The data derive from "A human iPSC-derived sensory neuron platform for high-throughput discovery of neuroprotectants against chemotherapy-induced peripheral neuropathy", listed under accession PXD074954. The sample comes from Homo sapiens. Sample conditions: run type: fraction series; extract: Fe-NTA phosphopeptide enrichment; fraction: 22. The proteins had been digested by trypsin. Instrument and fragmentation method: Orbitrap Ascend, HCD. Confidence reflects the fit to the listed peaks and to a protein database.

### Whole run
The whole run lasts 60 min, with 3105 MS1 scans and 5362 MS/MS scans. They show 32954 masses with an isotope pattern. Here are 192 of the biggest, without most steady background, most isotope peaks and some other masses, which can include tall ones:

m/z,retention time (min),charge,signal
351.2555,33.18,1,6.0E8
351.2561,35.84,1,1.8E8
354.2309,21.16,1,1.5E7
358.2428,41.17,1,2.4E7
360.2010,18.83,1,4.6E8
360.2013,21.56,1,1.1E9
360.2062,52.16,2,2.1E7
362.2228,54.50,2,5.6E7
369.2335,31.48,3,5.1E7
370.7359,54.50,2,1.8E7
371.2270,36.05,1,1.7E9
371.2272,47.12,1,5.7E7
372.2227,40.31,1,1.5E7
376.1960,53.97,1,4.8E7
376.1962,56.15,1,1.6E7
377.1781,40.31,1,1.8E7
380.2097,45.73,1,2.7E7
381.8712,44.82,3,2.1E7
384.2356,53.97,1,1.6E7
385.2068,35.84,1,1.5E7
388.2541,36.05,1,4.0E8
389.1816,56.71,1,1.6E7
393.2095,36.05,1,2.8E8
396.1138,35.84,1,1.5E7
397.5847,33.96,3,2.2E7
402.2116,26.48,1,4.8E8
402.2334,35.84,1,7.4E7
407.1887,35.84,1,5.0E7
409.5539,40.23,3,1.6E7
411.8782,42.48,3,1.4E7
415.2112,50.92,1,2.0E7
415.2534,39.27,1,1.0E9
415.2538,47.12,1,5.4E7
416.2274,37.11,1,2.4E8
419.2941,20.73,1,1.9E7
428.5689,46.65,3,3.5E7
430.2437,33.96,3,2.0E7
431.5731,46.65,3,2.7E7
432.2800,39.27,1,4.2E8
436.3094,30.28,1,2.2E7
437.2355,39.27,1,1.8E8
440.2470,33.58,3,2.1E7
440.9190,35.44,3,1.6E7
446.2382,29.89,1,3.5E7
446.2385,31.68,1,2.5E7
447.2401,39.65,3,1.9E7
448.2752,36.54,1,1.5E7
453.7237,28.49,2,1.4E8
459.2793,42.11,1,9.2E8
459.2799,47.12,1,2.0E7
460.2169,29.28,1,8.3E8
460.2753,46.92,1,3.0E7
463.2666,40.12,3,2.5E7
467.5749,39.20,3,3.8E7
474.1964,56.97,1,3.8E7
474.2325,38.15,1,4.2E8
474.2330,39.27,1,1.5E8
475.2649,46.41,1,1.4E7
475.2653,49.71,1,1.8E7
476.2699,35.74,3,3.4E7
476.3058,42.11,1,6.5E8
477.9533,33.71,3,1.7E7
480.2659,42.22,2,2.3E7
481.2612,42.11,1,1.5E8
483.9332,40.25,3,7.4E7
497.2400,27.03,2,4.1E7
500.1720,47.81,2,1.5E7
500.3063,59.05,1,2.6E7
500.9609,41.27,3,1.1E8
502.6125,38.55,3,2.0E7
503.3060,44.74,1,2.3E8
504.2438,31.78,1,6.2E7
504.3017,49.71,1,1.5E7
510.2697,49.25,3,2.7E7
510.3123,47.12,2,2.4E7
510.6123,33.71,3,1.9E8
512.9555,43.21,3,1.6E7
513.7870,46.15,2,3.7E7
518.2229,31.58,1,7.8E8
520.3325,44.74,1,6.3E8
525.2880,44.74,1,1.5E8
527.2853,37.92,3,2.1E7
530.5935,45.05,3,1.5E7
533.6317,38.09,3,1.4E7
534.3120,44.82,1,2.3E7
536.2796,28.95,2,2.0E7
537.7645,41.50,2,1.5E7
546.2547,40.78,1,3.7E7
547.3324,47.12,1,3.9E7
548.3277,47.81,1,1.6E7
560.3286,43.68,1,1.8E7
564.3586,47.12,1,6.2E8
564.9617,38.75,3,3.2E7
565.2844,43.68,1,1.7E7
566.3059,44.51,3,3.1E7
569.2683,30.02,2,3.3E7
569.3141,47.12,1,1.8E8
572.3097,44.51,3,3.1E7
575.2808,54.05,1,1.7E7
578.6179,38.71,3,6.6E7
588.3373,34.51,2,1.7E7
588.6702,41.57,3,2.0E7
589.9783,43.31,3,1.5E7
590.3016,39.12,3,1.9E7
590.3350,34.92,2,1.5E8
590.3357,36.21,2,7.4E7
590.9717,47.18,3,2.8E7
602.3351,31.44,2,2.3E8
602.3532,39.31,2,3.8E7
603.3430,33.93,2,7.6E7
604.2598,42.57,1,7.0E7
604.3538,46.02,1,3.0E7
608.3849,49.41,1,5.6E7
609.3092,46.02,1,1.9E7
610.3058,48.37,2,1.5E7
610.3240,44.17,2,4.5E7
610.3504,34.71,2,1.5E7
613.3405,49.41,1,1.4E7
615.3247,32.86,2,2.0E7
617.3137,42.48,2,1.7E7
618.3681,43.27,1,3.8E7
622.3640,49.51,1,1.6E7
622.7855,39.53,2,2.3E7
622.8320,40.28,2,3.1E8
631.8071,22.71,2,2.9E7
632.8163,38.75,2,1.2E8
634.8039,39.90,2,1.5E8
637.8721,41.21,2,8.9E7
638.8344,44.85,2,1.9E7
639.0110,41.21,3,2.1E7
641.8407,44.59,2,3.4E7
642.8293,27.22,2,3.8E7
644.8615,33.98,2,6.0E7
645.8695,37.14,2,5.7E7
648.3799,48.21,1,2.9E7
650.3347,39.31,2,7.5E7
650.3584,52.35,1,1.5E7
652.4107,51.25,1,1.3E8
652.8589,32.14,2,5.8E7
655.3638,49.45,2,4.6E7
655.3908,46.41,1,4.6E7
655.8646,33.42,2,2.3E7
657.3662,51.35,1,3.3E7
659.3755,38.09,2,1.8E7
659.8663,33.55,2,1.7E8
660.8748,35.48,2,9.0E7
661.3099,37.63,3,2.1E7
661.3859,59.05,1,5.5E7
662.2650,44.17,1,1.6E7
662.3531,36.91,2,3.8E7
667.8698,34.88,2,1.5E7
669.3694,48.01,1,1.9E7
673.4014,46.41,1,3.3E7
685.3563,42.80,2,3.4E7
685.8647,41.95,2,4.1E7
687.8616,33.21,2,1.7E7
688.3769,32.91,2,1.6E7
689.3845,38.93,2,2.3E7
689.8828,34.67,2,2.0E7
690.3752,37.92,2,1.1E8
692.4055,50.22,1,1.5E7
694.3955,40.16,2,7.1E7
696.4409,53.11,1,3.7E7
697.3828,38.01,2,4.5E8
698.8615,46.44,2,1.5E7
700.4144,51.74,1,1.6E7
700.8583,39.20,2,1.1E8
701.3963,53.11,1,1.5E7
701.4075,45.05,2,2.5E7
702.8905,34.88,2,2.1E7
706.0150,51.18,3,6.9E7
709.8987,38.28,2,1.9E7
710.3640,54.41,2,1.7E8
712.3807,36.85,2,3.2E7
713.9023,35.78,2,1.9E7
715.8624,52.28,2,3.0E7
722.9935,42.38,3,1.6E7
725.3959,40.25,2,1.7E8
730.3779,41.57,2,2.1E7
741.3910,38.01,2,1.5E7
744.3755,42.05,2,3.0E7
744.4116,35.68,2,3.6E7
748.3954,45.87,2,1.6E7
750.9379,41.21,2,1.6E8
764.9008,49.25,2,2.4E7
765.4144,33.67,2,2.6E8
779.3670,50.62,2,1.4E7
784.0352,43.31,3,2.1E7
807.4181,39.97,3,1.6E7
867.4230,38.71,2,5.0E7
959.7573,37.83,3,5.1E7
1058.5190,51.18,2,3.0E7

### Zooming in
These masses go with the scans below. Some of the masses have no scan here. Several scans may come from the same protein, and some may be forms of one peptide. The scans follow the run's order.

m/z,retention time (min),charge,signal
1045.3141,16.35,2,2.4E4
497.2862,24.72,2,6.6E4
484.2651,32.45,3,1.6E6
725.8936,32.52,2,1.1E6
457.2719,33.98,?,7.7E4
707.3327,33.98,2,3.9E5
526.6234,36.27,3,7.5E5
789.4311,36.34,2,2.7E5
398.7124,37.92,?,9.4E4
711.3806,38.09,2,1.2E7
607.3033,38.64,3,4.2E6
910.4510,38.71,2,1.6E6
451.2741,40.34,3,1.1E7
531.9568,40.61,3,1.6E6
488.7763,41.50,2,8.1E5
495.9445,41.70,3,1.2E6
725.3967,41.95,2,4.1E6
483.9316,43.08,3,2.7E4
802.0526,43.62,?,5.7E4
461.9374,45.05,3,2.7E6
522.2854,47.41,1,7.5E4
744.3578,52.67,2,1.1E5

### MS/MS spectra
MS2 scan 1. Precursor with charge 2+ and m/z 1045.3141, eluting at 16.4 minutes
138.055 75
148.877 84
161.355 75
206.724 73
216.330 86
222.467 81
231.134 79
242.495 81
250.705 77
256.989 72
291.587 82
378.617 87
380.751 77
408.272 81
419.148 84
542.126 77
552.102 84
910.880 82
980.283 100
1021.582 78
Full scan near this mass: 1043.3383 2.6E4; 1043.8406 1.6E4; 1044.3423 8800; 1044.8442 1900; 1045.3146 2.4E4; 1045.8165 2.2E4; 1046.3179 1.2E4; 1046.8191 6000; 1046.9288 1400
Fragment matches: none made
Likeliest peptide: none found

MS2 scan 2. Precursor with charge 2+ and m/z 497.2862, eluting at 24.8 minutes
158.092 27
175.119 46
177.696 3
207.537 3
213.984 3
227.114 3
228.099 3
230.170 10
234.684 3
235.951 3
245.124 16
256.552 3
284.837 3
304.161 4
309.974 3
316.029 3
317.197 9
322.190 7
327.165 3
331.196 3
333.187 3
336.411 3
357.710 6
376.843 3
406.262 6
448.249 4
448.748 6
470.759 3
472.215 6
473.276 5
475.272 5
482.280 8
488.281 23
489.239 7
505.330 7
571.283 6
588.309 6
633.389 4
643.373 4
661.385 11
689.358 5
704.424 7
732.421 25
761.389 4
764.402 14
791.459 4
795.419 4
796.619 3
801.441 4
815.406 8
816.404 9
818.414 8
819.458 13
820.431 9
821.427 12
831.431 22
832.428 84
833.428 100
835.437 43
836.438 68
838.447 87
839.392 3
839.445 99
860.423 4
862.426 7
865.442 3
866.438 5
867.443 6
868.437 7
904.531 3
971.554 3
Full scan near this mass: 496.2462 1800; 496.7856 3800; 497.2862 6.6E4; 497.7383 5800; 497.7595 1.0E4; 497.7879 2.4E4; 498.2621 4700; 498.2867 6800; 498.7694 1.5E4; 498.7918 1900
Fragment matches:
175.119  y1 +R
333.187  y3 +AS
489.239  y5 +S[Dehydrated]S
245.124  y5^2
588.309  y6 +V
406.262  b1 +[TMTpro]-T
505.330  b2 +V
661.385  b4 +S[Dehydrated]S
732.421  b5 +A
819.458  b6 +S
158.092  y1-NH3
472.215  y5-NH3
571.283  y6-NH3
643.373  b4-H2O
801.441  b6-H2O
633.389  a4
704.424  a5
791.459  a6
488.281  prec-H2O^2
228.099  internal S[Dehydrated]SA
327.165  internal VS[Dehydrated]SA
Likeliest peptide: [TMTpro]-TVS[Dehydrated]SASR 45%; [TMTpro]-TVSS[Dehydrated]ASR 45%
Protein: Electrogenic sodium bicarbonate cotransporter 1 (SLC4A4, Q9Y6R1)

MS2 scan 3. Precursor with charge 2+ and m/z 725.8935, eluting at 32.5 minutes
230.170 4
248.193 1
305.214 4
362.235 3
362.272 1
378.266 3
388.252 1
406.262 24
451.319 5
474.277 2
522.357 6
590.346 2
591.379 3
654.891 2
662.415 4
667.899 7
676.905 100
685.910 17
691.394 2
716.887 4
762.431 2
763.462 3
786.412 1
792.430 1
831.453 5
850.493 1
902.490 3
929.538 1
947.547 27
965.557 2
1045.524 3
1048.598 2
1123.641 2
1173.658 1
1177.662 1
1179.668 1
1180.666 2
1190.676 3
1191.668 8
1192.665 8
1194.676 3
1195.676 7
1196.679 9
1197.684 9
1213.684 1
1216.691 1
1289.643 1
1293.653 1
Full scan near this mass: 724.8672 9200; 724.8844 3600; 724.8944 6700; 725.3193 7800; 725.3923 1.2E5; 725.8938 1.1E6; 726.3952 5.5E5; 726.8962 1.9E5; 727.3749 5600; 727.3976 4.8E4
Fragment matches:
451.319  y1 +K[TMTpro]
522.357  y2 +A
1045.524  y7
406.262  b1 +[TMTpro]-T
590.346  b3 +PS
691.394  b4 +T
762.431  b5 +A
591.379  y3-H3PO4
662.415  y4-H3PO4
763.462  y5-H3PO4
850.493  y6-H3PO4
947.547  y7-H3PO4
474.277  y7-H3PO4^2
831.453  b6-H3PO4
902.490  b7-H3PO4
378.266  a1
676.905  prec-H3PO4^2
716.887  prec-H2O^2
305.214  whole tag
Likeliest peptide: [TMTpro]-TPSTAS[Phospho]AK[TMTpro] 99%
Protein: Pecanex-like protein 3 (PCNX3, Q9H6A9)

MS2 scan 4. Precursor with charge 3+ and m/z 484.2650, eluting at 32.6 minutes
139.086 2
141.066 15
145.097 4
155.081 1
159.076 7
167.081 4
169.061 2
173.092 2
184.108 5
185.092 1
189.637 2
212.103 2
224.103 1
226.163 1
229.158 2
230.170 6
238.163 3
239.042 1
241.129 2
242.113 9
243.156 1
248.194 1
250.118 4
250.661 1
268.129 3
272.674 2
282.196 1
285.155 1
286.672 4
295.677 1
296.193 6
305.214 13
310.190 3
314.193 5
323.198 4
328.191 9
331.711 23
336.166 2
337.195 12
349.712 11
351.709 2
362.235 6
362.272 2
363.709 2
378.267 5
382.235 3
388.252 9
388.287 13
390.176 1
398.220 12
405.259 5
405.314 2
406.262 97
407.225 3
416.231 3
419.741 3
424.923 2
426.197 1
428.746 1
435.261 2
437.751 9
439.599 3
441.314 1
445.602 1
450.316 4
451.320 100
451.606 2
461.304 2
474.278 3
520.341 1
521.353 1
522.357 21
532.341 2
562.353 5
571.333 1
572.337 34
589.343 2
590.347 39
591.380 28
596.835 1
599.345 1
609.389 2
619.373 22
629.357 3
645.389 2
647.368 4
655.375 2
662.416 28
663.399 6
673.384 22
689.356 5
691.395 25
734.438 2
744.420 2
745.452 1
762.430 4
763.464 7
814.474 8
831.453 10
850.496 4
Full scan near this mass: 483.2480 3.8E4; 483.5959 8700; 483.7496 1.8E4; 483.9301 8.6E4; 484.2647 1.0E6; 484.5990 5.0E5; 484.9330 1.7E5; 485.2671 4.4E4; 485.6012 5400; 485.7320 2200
Same neutral mass as scan 3, in a different charge state and at about the same time. Recurring here: that scan's b1, b3, b4, b5, y1 and y2.
Fragment matches:
451.320  y1 +K[TMTpro]
226.163  y1^2
522.357  y2 +A
689.356  y3 +S[Phospho]
406.262  b1 +[TMTpro]-T
590.347  b3 +PS
691.395  b4 +T
762.430  b5 +A
591.380  y3-H3PO4
296.193  y3-H3PO4^2
662.416  y4-H3PO4
331.711  y4-H3PO4^2
763.464  y5-H3PO4
382.235  y5-H3PO4^2
850.496  y6-H3PO4
474.278  y7-H3PO4^2
572.337  b3-H2O
673.384  b4-H2O
744.420  b5-H2O
831.453  b6-H3PO4
378.267  a1
562.353  a3
663.399  a4
734.438  a5
451.606  prec-H3PO4^3
145.097  internal TA-CO
155.081  internal TA-H2O
167.081  internal PS-H2O
173.092  internal TA
185.092  internal PS
239.042  internal AS[Phospho]
305.214  whole tag
Likeliest peptide: [TMTpro]-TPSTAS[Phospho]AK[TMTpro] 99%
Protein: Pecanex-like protein 3 (PCNX3, Q9H6A9)

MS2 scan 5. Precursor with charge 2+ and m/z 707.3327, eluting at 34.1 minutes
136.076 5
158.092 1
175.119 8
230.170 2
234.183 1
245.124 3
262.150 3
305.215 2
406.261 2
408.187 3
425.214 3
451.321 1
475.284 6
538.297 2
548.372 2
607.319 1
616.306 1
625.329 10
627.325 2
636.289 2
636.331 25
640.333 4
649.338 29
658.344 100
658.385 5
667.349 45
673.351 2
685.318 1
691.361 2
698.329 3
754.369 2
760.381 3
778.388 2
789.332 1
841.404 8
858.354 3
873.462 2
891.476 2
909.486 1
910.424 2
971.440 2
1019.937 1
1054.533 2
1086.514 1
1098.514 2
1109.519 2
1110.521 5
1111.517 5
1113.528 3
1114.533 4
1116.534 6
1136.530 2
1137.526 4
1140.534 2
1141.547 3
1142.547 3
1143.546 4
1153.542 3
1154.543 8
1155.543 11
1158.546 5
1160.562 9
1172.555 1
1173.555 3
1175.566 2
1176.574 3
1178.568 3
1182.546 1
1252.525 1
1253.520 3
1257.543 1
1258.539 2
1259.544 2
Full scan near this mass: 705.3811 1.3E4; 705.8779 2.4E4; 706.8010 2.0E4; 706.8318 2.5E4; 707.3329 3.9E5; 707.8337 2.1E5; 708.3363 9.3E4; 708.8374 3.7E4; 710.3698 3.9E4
Fragment matches:
175.119  y1 +R
262.150  y2 +S
425.214  y3 +Y
538.297  y4 +I
625.329  y5 +S
754.369  y6 +E
841.404  y7 +S
406.261  b1 +[TMTpro]-T
789.332  b4 +S[Phospho]SE
158.092  y1-NH3
245.124  y2-NH3
408.187  y3-NH3
607.319  y5-H2O
910.424  y8-H3PO4
475.284  b2-H3PO4
691.361  b4-H3PO4
778.388  b5-H3PO4
858.354  b5-H2O
891.476  b6-H3PO4
971.440  b6-H2O
1054.533  b7-H3PO4
658.344  prec-H3PO4^2
698.329  prec-H2O^2
136.076  Y immonium
305.215  whole tag
Likeliest peptide: [TMTpro]-TS[Phospho]SESIYSR 98%
Protein: Actin-binding LIM protein 1 (ABLIM1, O14639)

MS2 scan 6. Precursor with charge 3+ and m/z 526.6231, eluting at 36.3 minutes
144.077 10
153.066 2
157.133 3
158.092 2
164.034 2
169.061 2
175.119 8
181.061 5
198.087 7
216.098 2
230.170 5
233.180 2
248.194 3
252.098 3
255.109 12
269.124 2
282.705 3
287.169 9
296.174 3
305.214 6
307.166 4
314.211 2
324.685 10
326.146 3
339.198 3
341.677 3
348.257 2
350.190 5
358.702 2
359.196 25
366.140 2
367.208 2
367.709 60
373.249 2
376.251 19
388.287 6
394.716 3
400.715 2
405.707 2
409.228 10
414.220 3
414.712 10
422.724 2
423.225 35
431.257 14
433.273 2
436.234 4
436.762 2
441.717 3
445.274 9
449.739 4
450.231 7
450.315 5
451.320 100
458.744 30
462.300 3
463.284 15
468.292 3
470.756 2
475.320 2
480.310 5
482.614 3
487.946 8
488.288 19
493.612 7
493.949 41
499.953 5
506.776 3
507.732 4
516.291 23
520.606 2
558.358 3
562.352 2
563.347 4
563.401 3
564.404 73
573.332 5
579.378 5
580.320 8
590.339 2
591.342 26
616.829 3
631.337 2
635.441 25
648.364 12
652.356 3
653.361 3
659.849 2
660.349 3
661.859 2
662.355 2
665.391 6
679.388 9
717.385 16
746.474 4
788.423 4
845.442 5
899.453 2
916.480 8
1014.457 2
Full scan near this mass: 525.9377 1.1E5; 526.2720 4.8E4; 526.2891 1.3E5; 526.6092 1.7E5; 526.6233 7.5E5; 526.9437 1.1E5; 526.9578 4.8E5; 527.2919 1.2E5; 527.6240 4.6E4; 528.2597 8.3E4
Fragment matches:
451.320  y1 +K[TMTpro]
564.404  y2 +L
282.705  y2^2
635.441  y3 +A
376.251  b1 +[TMTpro]-A
463.284  b2 +S
591.342  b3 +Q
648.364  b4 +G
1014.457  b7 +S[Phospho]QA
746.474  y4-NH3
445.274  b2-H2O
573.332  b3-H2O
631.337  b4-NH3
717.385  b5-H3PO4
845.442  b6-H3PO4
916.480  b7-H3PO4
348.257  a1
563.347  a3
305.214  whole tag
Likeliest peptide: [TMTpro]-ASQGS[Phospho]QALK[TMTpro] 99%
Protein: Uncharacterized protein C1orf198 (C1orf198, Q9H425)

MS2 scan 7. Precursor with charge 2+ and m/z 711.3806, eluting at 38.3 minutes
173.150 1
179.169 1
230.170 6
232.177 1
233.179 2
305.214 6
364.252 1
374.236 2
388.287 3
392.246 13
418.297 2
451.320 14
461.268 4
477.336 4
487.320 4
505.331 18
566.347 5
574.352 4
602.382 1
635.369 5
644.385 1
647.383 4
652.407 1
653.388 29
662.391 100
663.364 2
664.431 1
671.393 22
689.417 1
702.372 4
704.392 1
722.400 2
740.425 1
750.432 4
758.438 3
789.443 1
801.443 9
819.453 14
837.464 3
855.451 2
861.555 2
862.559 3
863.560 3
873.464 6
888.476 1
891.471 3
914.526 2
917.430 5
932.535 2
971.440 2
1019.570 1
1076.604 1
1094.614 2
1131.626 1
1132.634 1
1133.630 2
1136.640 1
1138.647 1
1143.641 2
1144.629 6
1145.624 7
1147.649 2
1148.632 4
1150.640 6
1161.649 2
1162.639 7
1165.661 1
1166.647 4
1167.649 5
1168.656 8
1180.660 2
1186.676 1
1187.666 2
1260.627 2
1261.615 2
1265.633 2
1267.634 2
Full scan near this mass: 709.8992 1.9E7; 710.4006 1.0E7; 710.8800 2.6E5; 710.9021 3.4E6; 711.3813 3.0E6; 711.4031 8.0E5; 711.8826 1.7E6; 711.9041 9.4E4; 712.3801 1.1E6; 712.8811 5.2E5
Fragment matches:
451.320  y1 +K[TMTpro]
566.347  y2 +D
917.430  y5 +PSS[Phospho]
392.246  b1 +[TMTpro]-S
505.331  b2 +L
602.382  b3 +P
689.417  b4 +S
971.440  b6 +S[Phospho]D
635.369  y3-H3PO4
722.400  y4-H3PO4
819.453  y5-H3PO4
932.535  y6-H3PO4
487.320  b2-H2O
758.438  b5-H3PO4
873.464  b6-H3PO4
364.252  a1
477.336  a2
662.391  prec-H3PO4^2
702.372  prec-H2O^2
305.214  whole tag
Likeliest peptide: [TMTpro]-SLPSS[Phospho]DK[TMTpro] 75%; [TMTpro]-SLPS[Phospho]SDK[TMTpro] 25%
Protein: Electrogenic sodium bicarbonate cotransporter 1 (SLC4A4, Q9Y6R1)

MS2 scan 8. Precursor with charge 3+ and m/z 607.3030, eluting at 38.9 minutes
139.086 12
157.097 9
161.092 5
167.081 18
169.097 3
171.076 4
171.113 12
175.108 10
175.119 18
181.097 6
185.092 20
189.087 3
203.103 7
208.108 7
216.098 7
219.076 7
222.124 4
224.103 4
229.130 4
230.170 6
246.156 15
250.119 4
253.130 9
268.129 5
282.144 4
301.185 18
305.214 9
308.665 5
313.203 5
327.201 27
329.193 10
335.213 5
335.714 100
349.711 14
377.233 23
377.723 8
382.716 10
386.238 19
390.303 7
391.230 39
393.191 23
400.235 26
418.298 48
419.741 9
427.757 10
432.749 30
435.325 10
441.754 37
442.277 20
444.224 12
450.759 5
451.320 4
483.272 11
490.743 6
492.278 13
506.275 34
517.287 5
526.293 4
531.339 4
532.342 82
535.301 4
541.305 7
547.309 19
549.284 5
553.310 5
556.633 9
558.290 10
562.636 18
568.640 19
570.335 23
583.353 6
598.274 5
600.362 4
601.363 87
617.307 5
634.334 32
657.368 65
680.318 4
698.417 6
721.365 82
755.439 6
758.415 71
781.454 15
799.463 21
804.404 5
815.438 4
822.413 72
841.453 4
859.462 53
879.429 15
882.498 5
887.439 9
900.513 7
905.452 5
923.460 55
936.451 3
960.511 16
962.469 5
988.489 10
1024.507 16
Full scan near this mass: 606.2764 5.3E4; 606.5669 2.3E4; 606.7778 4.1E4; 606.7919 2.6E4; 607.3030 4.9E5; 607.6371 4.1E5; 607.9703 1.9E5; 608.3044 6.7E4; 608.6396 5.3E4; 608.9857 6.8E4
Fragment matches:
175.119  y1 +R
246.156  y2 +A
393.191  y3 +M[Oxidation]
506.275  y4 +I
634.334  y5 +Q
721.365  y6 +S
822.413  y7 +T
923.460  y8 +T
1024.507  y9 +T
418.298  b1 +[TMTpro]-L
532.342  b2 +N
229.130  y2-NH3
329.193  y3-CH4SO
442.277  y4-CH4SO
570.335  y5-CH4SO
617.307  y5-NH3
657.368  y6-CH4SO
758.415  y7-CH4SO
804.404  y7-H2O
859.462  y8-CH4SO
905.452  y8-H2O
960.511  y9-CH4SO
601.363  b3-H3PO4
698.417  b4-H3PO4
799.463  b5-H3PO4
879.429  b5-H2O
900.513  b6-H3PO4
390.303  a1
305.214  whole tag
Likeliest peptide: [TMTpro]-LNS[Phospho]PTTTSQIM[Oxidation]AR 99%
Protein: Hairy/enhancer-of-split related with YRPW motif protein 2 (HEY2, Q9UBP5)

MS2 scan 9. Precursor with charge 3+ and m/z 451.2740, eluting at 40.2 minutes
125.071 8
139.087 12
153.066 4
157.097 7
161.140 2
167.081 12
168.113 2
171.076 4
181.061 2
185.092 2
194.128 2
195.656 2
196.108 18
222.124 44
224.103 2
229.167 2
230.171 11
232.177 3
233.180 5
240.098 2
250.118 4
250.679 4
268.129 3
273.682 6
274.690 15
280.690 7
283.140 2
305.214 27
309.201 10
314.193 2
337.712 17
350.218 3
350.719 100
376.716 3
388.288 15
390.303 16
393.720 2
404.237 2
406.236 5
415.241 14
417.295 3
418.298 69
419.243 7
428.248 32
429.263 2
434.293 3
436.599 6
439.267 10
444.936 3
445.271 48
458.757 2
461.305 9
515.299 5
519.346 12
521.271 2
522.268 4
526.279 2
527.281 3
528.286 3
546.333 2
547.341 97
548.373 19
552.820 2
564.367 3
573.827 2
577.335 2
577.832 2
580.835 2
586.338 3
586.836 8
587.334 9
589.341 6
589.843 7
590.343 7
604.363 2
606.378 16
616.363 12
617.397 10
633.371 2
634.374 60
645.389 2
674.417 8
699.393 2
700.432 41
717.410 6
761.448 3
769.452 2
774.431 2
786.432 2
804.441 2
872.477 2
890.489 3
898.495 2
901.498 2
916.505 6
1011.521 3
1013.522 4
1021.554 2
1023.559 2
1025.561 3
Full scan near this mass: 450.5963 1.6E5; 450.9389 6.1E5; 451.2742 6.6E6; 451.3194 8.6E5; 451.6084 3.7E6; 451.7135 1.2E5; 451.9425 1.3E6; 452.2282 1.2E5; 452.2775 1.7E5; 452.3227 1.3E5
Fragment matches:
548.373  y2 +PK[TMTpro]
274.690  y2^2
617.397  y3 +S[Dehydrated]
309.201  y3^2
418.298  b1 +[TMTpro]-L
547.341  b2 +E
634.374  b3 +S
804.441  b5 +TS[Dehydrated]
901.498  b6 +P
434.293  y1-NH3
700.432  y4-H2O
350.719  y4-H2O^2
916.505  y6-H2O
458.757  y6-H2O^2
616.363  b3-H2O
717.410  b4-H2O
786.432  b5-H2O
390.303  a1
519.346  a2
606.378  a3
445.271  prec-H2O^3
139.087  internal S[Dehydrated]P-CO
153.066  internal TS[Dehydrated]-H2O
167.081  internal S[Dehydrated]P
171.076  internal TS[Dehydrated]
250.118  internal TS[Dehydrated]P-H2O
268.129  internal TS[Dehydrated]P
305.214  whole tag
Likeliest peptide: [TMTpro]-LESTS[Dehydrated]PK[TMTpro] 70%; [TMTpro]-IESTS[Dehydrated]PK[TMTpro] 10%; [TMTpro]-LEST[Dehydrated]SPK[TMTpro] 5%
Protein: Protein ENL (MLLT1, Q03111) (or a close relative)

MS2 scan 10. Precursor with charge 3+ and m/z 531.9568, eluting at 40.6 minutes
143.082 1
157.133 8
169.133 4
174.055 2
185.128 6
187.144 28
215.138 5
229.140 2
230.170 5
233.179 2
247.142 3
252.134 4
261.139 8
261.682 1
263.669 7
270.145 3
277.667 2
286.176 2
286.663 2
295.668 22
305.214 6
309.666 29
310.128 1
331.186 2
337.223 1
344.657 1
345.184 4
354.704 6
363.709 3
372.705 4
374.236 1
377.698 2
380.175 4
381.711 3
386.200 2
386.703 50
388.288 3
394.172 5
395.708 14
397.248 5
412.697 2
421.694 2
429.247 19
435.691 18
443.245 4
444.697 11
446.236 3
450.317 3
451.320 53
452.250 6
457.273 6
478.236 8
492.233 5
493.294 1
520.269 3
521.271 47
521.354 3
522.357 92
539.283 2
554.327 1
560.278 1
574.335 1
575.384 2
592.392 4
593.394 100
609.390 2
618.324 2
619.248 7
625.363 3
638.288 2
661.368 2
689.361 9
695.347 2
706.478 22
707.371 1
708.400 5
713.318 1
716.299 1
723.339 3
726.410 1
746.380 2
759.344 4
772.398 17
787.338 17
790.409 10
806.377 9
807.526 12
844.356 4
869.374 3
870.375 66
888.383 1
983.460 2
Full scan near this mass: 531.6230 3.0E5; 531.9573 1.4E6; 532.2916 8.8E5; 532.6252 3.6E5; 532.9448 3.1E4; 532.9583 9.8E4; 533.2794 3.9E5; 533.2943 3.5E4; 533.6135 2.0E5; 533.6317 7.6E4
Fragment matches:
451.320  y1 +K[TMTpro]
522.357  y2 +A
261.682  y2^2
593.394  y3 +A
706.478  y4 +I
807.526  y5 +T
452.250  b1 +[TMTpro]-M[Oxidation]
619.248  b2 +S[Phospho]
716.299  b3 +P
787.338  b4 +A
888.383  b5 +T
575.384  y3-H2O
521.271  b2-H3PO4
618.324  b3-H3PO4
689.361  b4-H3PO4
723.339  b4-CH4SO
790.409  b5-H3PO4
870.375  b5-H2O
983.460  b6-H2O
759.344  a4
143.082  internal AA
157.133  internal IA-CO
185.128  internal IA
187.144  internal TI-CO
215.138  internal TI
252.134  internal PAT-H2O
270.145  internal PAT
286.176  internal ATI
305.214  whole tag
Likeliest peptide: [TMTpro]-M[Oxidation]S[Phospho]PATIAAK[TMTpro] 99%
Protein: Protein MTSS 2 (MTSS2, Q765P7)

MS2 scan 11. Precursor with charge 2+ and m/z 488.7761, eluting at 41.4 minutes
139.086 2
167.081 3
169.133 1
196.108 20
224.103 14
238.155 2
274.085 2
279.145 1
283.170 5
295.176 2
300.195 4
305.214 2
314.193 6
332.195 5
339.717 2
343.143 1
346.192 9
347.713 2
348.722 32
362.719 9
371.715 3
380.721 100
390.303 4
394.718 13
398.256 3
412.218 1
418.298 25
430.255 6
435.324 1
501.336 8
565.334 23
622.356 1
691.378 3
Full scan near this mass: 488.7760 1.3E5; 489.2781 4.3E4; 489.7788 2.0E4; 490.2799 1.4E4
Fragment matches:
412.218  y5
418.298  b1 +[TMTpro]-L
565.334  b2 +M[Oxidation]
622.356  b3 +G
691.378  b4 +S[Dehydrated]
501.336  b2-CH4SO
390.303  a1
305.214  whole tag
Likeliest peptide: [TMTpro]-LM[Oxidation]GS[Dehydrated]PVA 90%
Protein: Serine/Arginine-related protein 53 (RSRC1, Q96IZ7)

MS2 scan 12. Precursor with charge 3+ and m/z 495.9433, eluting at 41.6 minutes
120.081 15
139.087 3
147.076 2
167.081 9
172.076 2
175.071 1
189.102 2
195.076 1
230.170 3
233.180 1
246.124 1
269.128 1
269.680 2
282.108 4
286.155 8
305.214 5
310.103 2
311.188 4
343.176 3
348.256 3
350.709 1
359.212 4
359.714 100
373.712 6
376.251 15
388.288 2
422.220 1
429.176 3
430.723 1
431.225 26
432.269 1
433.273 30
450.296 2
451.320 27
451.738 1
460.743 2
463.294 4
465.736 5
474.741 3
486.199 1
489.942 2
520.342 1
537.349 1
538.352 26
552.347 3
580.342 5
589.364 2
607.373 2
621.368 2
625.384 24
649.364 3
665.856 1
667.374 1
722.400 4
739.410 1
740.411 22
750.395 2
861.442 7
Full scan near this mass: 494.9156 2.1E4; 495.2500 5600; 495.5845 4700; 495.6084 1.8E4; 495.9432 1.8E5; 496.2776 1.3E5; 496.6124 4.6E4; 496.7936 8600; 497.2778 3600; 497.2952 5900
Fragment matches:
451.320  y1 +K[TMTpro]
538.352  y2 +S
269.680  y2^2
625.384  y3 +S
740.411  y4 +D
376.251  b1 +[TMTpro]-A
433.273  b2 +G
580.342  b3 +F
649.364  b4 +S[Dehydrated]
861.442  b6 +PD
520.342  y2-H2O
607.373  y3-H2O
722.400  y4-H2O
348.256  a1
552.347  a3
621.368  a4
489.942  prec-H2O^3
139.087  internal S[Dehydrated]P-CO
147.076  internal SS-CO
167.081  internal S[Dehydrated]P
175.071  internal SS
282.108  internal S[Dehydrated]PD
429.176  internal FS[Dehydrated]PD
120.081  F immonium
305.214  whole tag
Likeliest peptide: [TMTpro]-AGFS[Dehydrated]PDSSK[TMTpro] 55%; [TMTpro]-AGFSPD[Dehydrated]SSK[TMTpro] 15%
Protein: Mediator of RNA polymerase II transcription subunit 26 (MED26, O95402), if the peptide is right

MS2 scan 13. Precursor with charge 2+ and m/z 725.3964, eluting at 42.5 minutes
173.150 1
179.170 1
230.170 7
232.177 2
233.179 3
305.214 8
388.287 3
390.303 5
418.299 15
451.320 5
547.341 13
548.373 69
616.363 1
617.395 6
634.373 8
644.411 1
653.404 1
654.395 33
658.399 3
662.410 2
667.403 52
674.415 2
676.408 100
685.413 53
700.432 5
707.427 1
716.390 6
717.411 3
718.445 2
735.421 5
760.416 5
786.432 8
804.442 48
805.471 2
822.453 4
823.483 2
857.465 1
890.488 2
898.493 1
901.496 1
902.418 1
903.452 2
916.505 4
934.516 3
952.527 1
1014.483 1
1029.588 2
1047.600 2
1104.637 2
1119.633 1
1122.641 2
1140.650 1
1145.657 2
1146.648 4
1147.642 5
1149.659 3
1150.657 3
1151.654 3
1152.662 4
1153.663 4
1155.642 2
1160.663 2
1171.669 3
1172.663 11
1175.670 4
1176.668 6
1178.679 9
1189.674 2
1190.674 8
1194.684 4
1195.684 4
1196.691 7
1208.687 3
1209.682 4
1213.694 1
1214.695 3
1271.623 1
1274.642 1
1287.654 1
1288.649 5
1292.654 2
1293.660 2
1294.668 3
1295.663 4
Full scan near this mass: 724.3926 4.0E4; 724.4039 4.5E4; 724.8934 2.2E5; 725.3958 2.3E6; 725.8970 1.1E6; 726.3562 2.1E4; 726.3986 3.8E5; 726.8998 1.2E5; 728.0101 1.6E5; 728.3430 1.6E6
Fragment matches:
451.320  y1 +K[TMTpro]
548.373  y2 +P
903.452  y5 +STS[Phospho]
418.299  b1 +[TMTpro]-L
547.341  b2 +E
634.373  b3 +S
735.421  b4 +T
902.418  b5 +S[Phospho]
617.395  y3-H3PO4
718.445  y4-H3PO4
805.471  y5-H3PO4
934.516  y6-H3PO4
1014.483  y6-H2O
616.363  b3-H2O
717.411  b4-H2O
804.442  b5-H3PO4
901.496  b6-H3PO4
390.303  a1
707.427  a4
676.408  prec-H3PO4^2
716.390  prec-H2O^2
305.214  whole tag
Likeliest peptide: [TMTpro]-LESTS[Phospho]PK[TMTpro] 99%
Protein: Protein ENL (MLLT1, Q03111) (or a close relative)

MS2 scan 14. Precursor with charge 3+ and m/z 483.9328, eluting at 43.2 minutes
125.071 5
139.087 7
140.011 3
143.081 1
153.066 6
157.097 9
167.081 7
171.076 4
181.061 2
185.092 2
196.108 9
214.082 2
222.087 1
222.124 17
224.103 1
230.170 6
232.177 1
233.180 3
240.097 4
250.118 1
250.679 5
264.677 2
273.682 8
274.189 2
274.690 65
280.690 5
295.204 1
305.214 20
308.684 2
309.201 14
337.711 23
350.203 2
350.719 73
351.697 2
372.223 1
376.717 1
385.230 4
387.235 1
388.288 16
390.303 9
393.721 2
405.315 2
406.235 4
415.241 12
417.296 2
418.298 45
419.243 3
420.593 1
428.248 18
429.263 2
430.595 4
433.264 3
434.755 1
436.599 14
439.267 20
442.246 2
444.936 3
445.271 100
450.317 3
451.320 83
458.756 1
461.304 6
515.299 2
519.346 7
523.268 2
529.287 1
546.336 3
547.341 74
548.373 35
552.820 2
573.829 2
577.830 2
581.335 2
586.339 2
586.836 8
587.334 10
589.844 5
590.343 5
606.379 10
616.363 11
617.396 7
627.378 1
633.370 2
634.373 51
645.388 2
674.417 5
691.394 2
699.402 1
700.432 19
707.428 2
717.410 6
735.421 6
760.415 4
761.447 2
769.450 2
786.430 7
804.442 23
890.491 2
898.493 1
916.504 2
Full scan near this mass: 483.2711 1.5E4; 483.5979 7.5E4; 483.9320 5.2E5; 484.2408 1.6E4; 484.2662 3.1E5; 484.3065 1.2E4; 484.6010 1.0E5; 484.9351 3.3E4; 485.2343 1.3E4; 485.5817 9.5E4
The same neutral mass as scan 13, at another charge. Shared peaks include that scan's b1, b2, b3, b4, y1 and y2.
Fragment matches:
451.320  y1 +K[TMTpro]
548.373  y2 +P
274.690  y2^2
418.298  b1 +[TMTpro]-L
547.341  b2 +E
634.373  b3 +S
735.421  b4 +T
617.396  y3-H3PO4
309.201  y3-H3PO4^2
616.363  b3-H2O
717.410  b4-H2O
804.442  b5-H3PO4
390.303  a1
519.346  a2
606.379  a3
707.428  a4
305.214  whole tag
Likeliest peptide: [TMTpro]-LESTS[Phospho]PK[TMTpro] 80%; [TMTpro]-IESTS[Phospho]PK[TMTpro] 20%
Protein: Protein ENL (MLLT1, Q03111) (or a close relative)

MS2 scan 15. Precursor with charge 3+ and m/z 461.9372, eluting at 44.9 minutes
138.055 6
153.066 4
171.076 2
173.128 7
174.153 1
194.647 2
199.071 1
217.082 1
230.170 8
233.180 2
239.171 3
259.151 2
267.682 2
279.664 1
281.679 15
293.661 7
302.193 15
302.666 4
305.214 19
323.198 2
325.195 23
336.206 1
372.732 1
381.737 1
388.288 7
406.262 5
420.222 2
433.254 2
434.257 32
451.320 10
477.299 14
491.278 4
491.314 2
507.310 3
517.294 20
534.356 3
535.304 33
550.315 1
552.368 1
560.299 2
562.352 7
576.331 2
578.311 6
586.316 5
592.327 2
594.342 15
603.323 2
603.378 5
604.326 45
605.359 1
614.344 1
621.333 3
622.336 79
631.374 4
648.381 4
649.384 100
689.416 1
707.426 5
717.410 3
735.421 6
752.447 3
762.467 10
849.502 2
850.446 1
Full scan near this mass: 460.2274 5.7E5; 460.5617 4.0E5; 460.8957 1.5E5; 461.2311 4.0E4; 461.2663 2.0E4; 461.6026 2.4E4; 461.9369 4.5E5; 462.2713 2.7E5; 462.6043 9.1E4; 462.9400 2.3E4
Fragment matches:
451.320  y1 +K[TMTpro]
552.368  y2 +T
849.502  y5 +AEP
406.262  b1 +[TMTpro]-T
535.304  b2 +E
534.356  y2-H2O
267.682  y2-H2O^2
517.294  b2-H2O
507.310  a2
305.214  whole tag
Likeliest peptide: [TMTpro]-TEAEPTK[TMTpro] 40%
Protein: Cullin-9 (CUL9, Q8IWT3), if the peptide is right

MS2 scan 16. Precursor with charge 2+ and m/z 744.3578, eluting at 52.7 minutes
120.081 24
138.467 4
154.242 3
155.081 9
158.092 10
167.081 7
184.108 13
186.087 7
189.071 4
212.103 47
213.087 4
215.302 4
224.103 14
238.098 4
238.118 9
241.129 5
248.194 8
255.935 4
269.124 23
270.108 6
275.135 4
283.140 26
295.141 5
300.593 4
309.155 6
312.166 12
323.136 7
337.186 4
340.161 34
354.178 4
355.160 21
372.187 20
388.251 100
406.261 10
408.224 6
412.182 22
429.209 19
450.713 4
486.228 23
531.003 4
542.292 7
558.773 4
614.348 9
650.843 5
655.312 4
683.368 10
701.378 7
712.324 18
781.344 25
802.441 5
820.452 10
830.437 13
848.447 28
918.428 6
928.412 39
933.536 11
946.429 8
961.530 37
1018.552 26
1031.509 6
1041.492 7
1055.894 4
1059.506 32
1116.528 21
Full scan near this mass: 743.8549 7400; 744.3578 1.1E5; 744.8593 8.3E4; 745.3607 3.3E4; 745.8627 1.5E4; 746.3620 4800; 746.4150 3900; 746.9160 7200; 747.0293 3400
Fragment matches:
275.135  y3 +NAA
372.187  y4 +P
429.209  y5 +G
542.292  y6 +L
486.228  b1 +[TMTpro]-T[Phospho]
712.324  b3 +PE
946.429  b5 +SF
1059.506  b6 +L
1116.528  b7 +G
354.178  y4-H2O
355.160  y4-NH3
412.182  y5-NH3
614.348  b3-H3PO4
701.378  b4-H3PO4
781.344  b4-H2O
848.447  b5-H3PO4
928.412  b5-H2O
961.530  b6-H3PO4
1041.492  b6-H2O
1018.552  b7-H3PO4
918.428  a5
1031.509  a6
155.081  internal GP
158.092  internal NA-CO
184.108  internal PN-CO
186.087  internal NA
212.103  internal PN
269.124  internal GPN
283.140  internal PNA
340.161  internal GPNA
120.081  F immonium
Likeliest peptide: [TMTpro]-T[Phospho]PESFLGPNAA 99%
Protein: Epsin-1 (EPN1, Q9Y6I3) (or a close relative)

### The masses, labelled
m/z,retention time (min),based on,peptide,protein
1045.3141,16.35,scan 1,unassigned,-
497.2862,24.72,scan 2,[TMTpro]-TVS[Dehydrated]SASR (site uncertain),SLC4A4
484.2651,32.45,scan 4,[TMTpro]-TPSTAS[Phospho]AK[TMTpro],PCNX3
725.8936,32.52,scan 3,[TMTpro]-TPSTAS[Phospho]AK[TMTpro],PCNX3
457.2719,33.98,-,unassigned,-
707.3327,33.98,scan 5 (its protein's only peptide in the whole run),[TMTpro]-TS[Phospho]SESIYSR,ABLIM1 (rests on one peptide)
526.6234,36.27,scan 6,[TMTpro]-ASQGS[Phospho]QALK[TMTpro],C1orf198
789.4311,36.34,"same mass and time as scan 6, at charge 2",[TMTpro]-ASQGS[Phospho]QALK[TMTpro],C1orf198
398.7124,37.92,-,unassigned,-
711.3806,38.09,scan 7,[TMTpro]-SLPSS[Phospho]DK[TMTpro] (site uncertain),SLC4A4
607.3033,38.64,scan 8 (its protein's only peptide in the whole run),[TMTpro]-LNS[Phospho]PTTTSQIM[Oxidation]AR,HEY2 (rests on one peptide)
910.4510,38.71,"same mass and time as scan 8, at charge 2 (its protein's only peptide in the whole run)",[TMTpro]-LNS[Phospho]PTTTSQIM[Oxidation]AR,HEY2 (rests on one peptide)
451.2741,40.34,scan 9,[TMTpro]-LESTS[Dehydrated]PK[TMTpro] (site uncertain),MLLT1 (or a close relative)
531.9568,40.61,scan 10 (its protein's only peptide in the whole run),[TMTpro]-M[Oxidation]S[Phospho]PATIAAK[TMTpro],MTSS2 (rests on one peptide)
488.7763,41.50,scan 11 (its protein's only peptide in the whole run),[TMTpro]-LM[Oxidation]GS[Dehydrated]PVA,RSRC1 (rests on one peptide)
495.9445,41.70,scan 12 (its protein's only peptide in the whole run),[TMTpro]-AGFS[Dehydrated]PDSSK[TMTpro] (uncertain),"MED26, if the peptide is right (rests on one peptide)"
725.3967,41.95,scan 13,[TMTpro]-LESTS[Phospho]PK[TMTpro],MLLT1 (or a close relative)
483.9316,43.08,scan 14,[TMTpro]-LESTS[Phospho]PK[TMTpro] (I or L uncertain),MLLT1 (or a close relative)
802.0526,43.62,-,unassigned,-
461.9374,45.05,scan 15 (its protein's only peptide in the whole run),[TMTpro]-TEAEPTK[TMTpro] (only a guess),"CUL9, if the peptide is right (rests on one peptide)"
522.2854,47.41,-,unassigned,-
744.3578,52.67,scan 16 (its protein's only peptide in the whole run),[TMTpro]-T[Phospho]PESFLGPNAA,EPN1 (or a close relative) (rests on one peptide)

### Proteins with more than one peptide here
- Scans 2 and 7: 2 peptides of Electrogenic sodium bicarbonate cotransporter 1 (SLC4A4, Q9Y6R1). These scans cover residues 230-236 and 396-402 of its 1079 residues.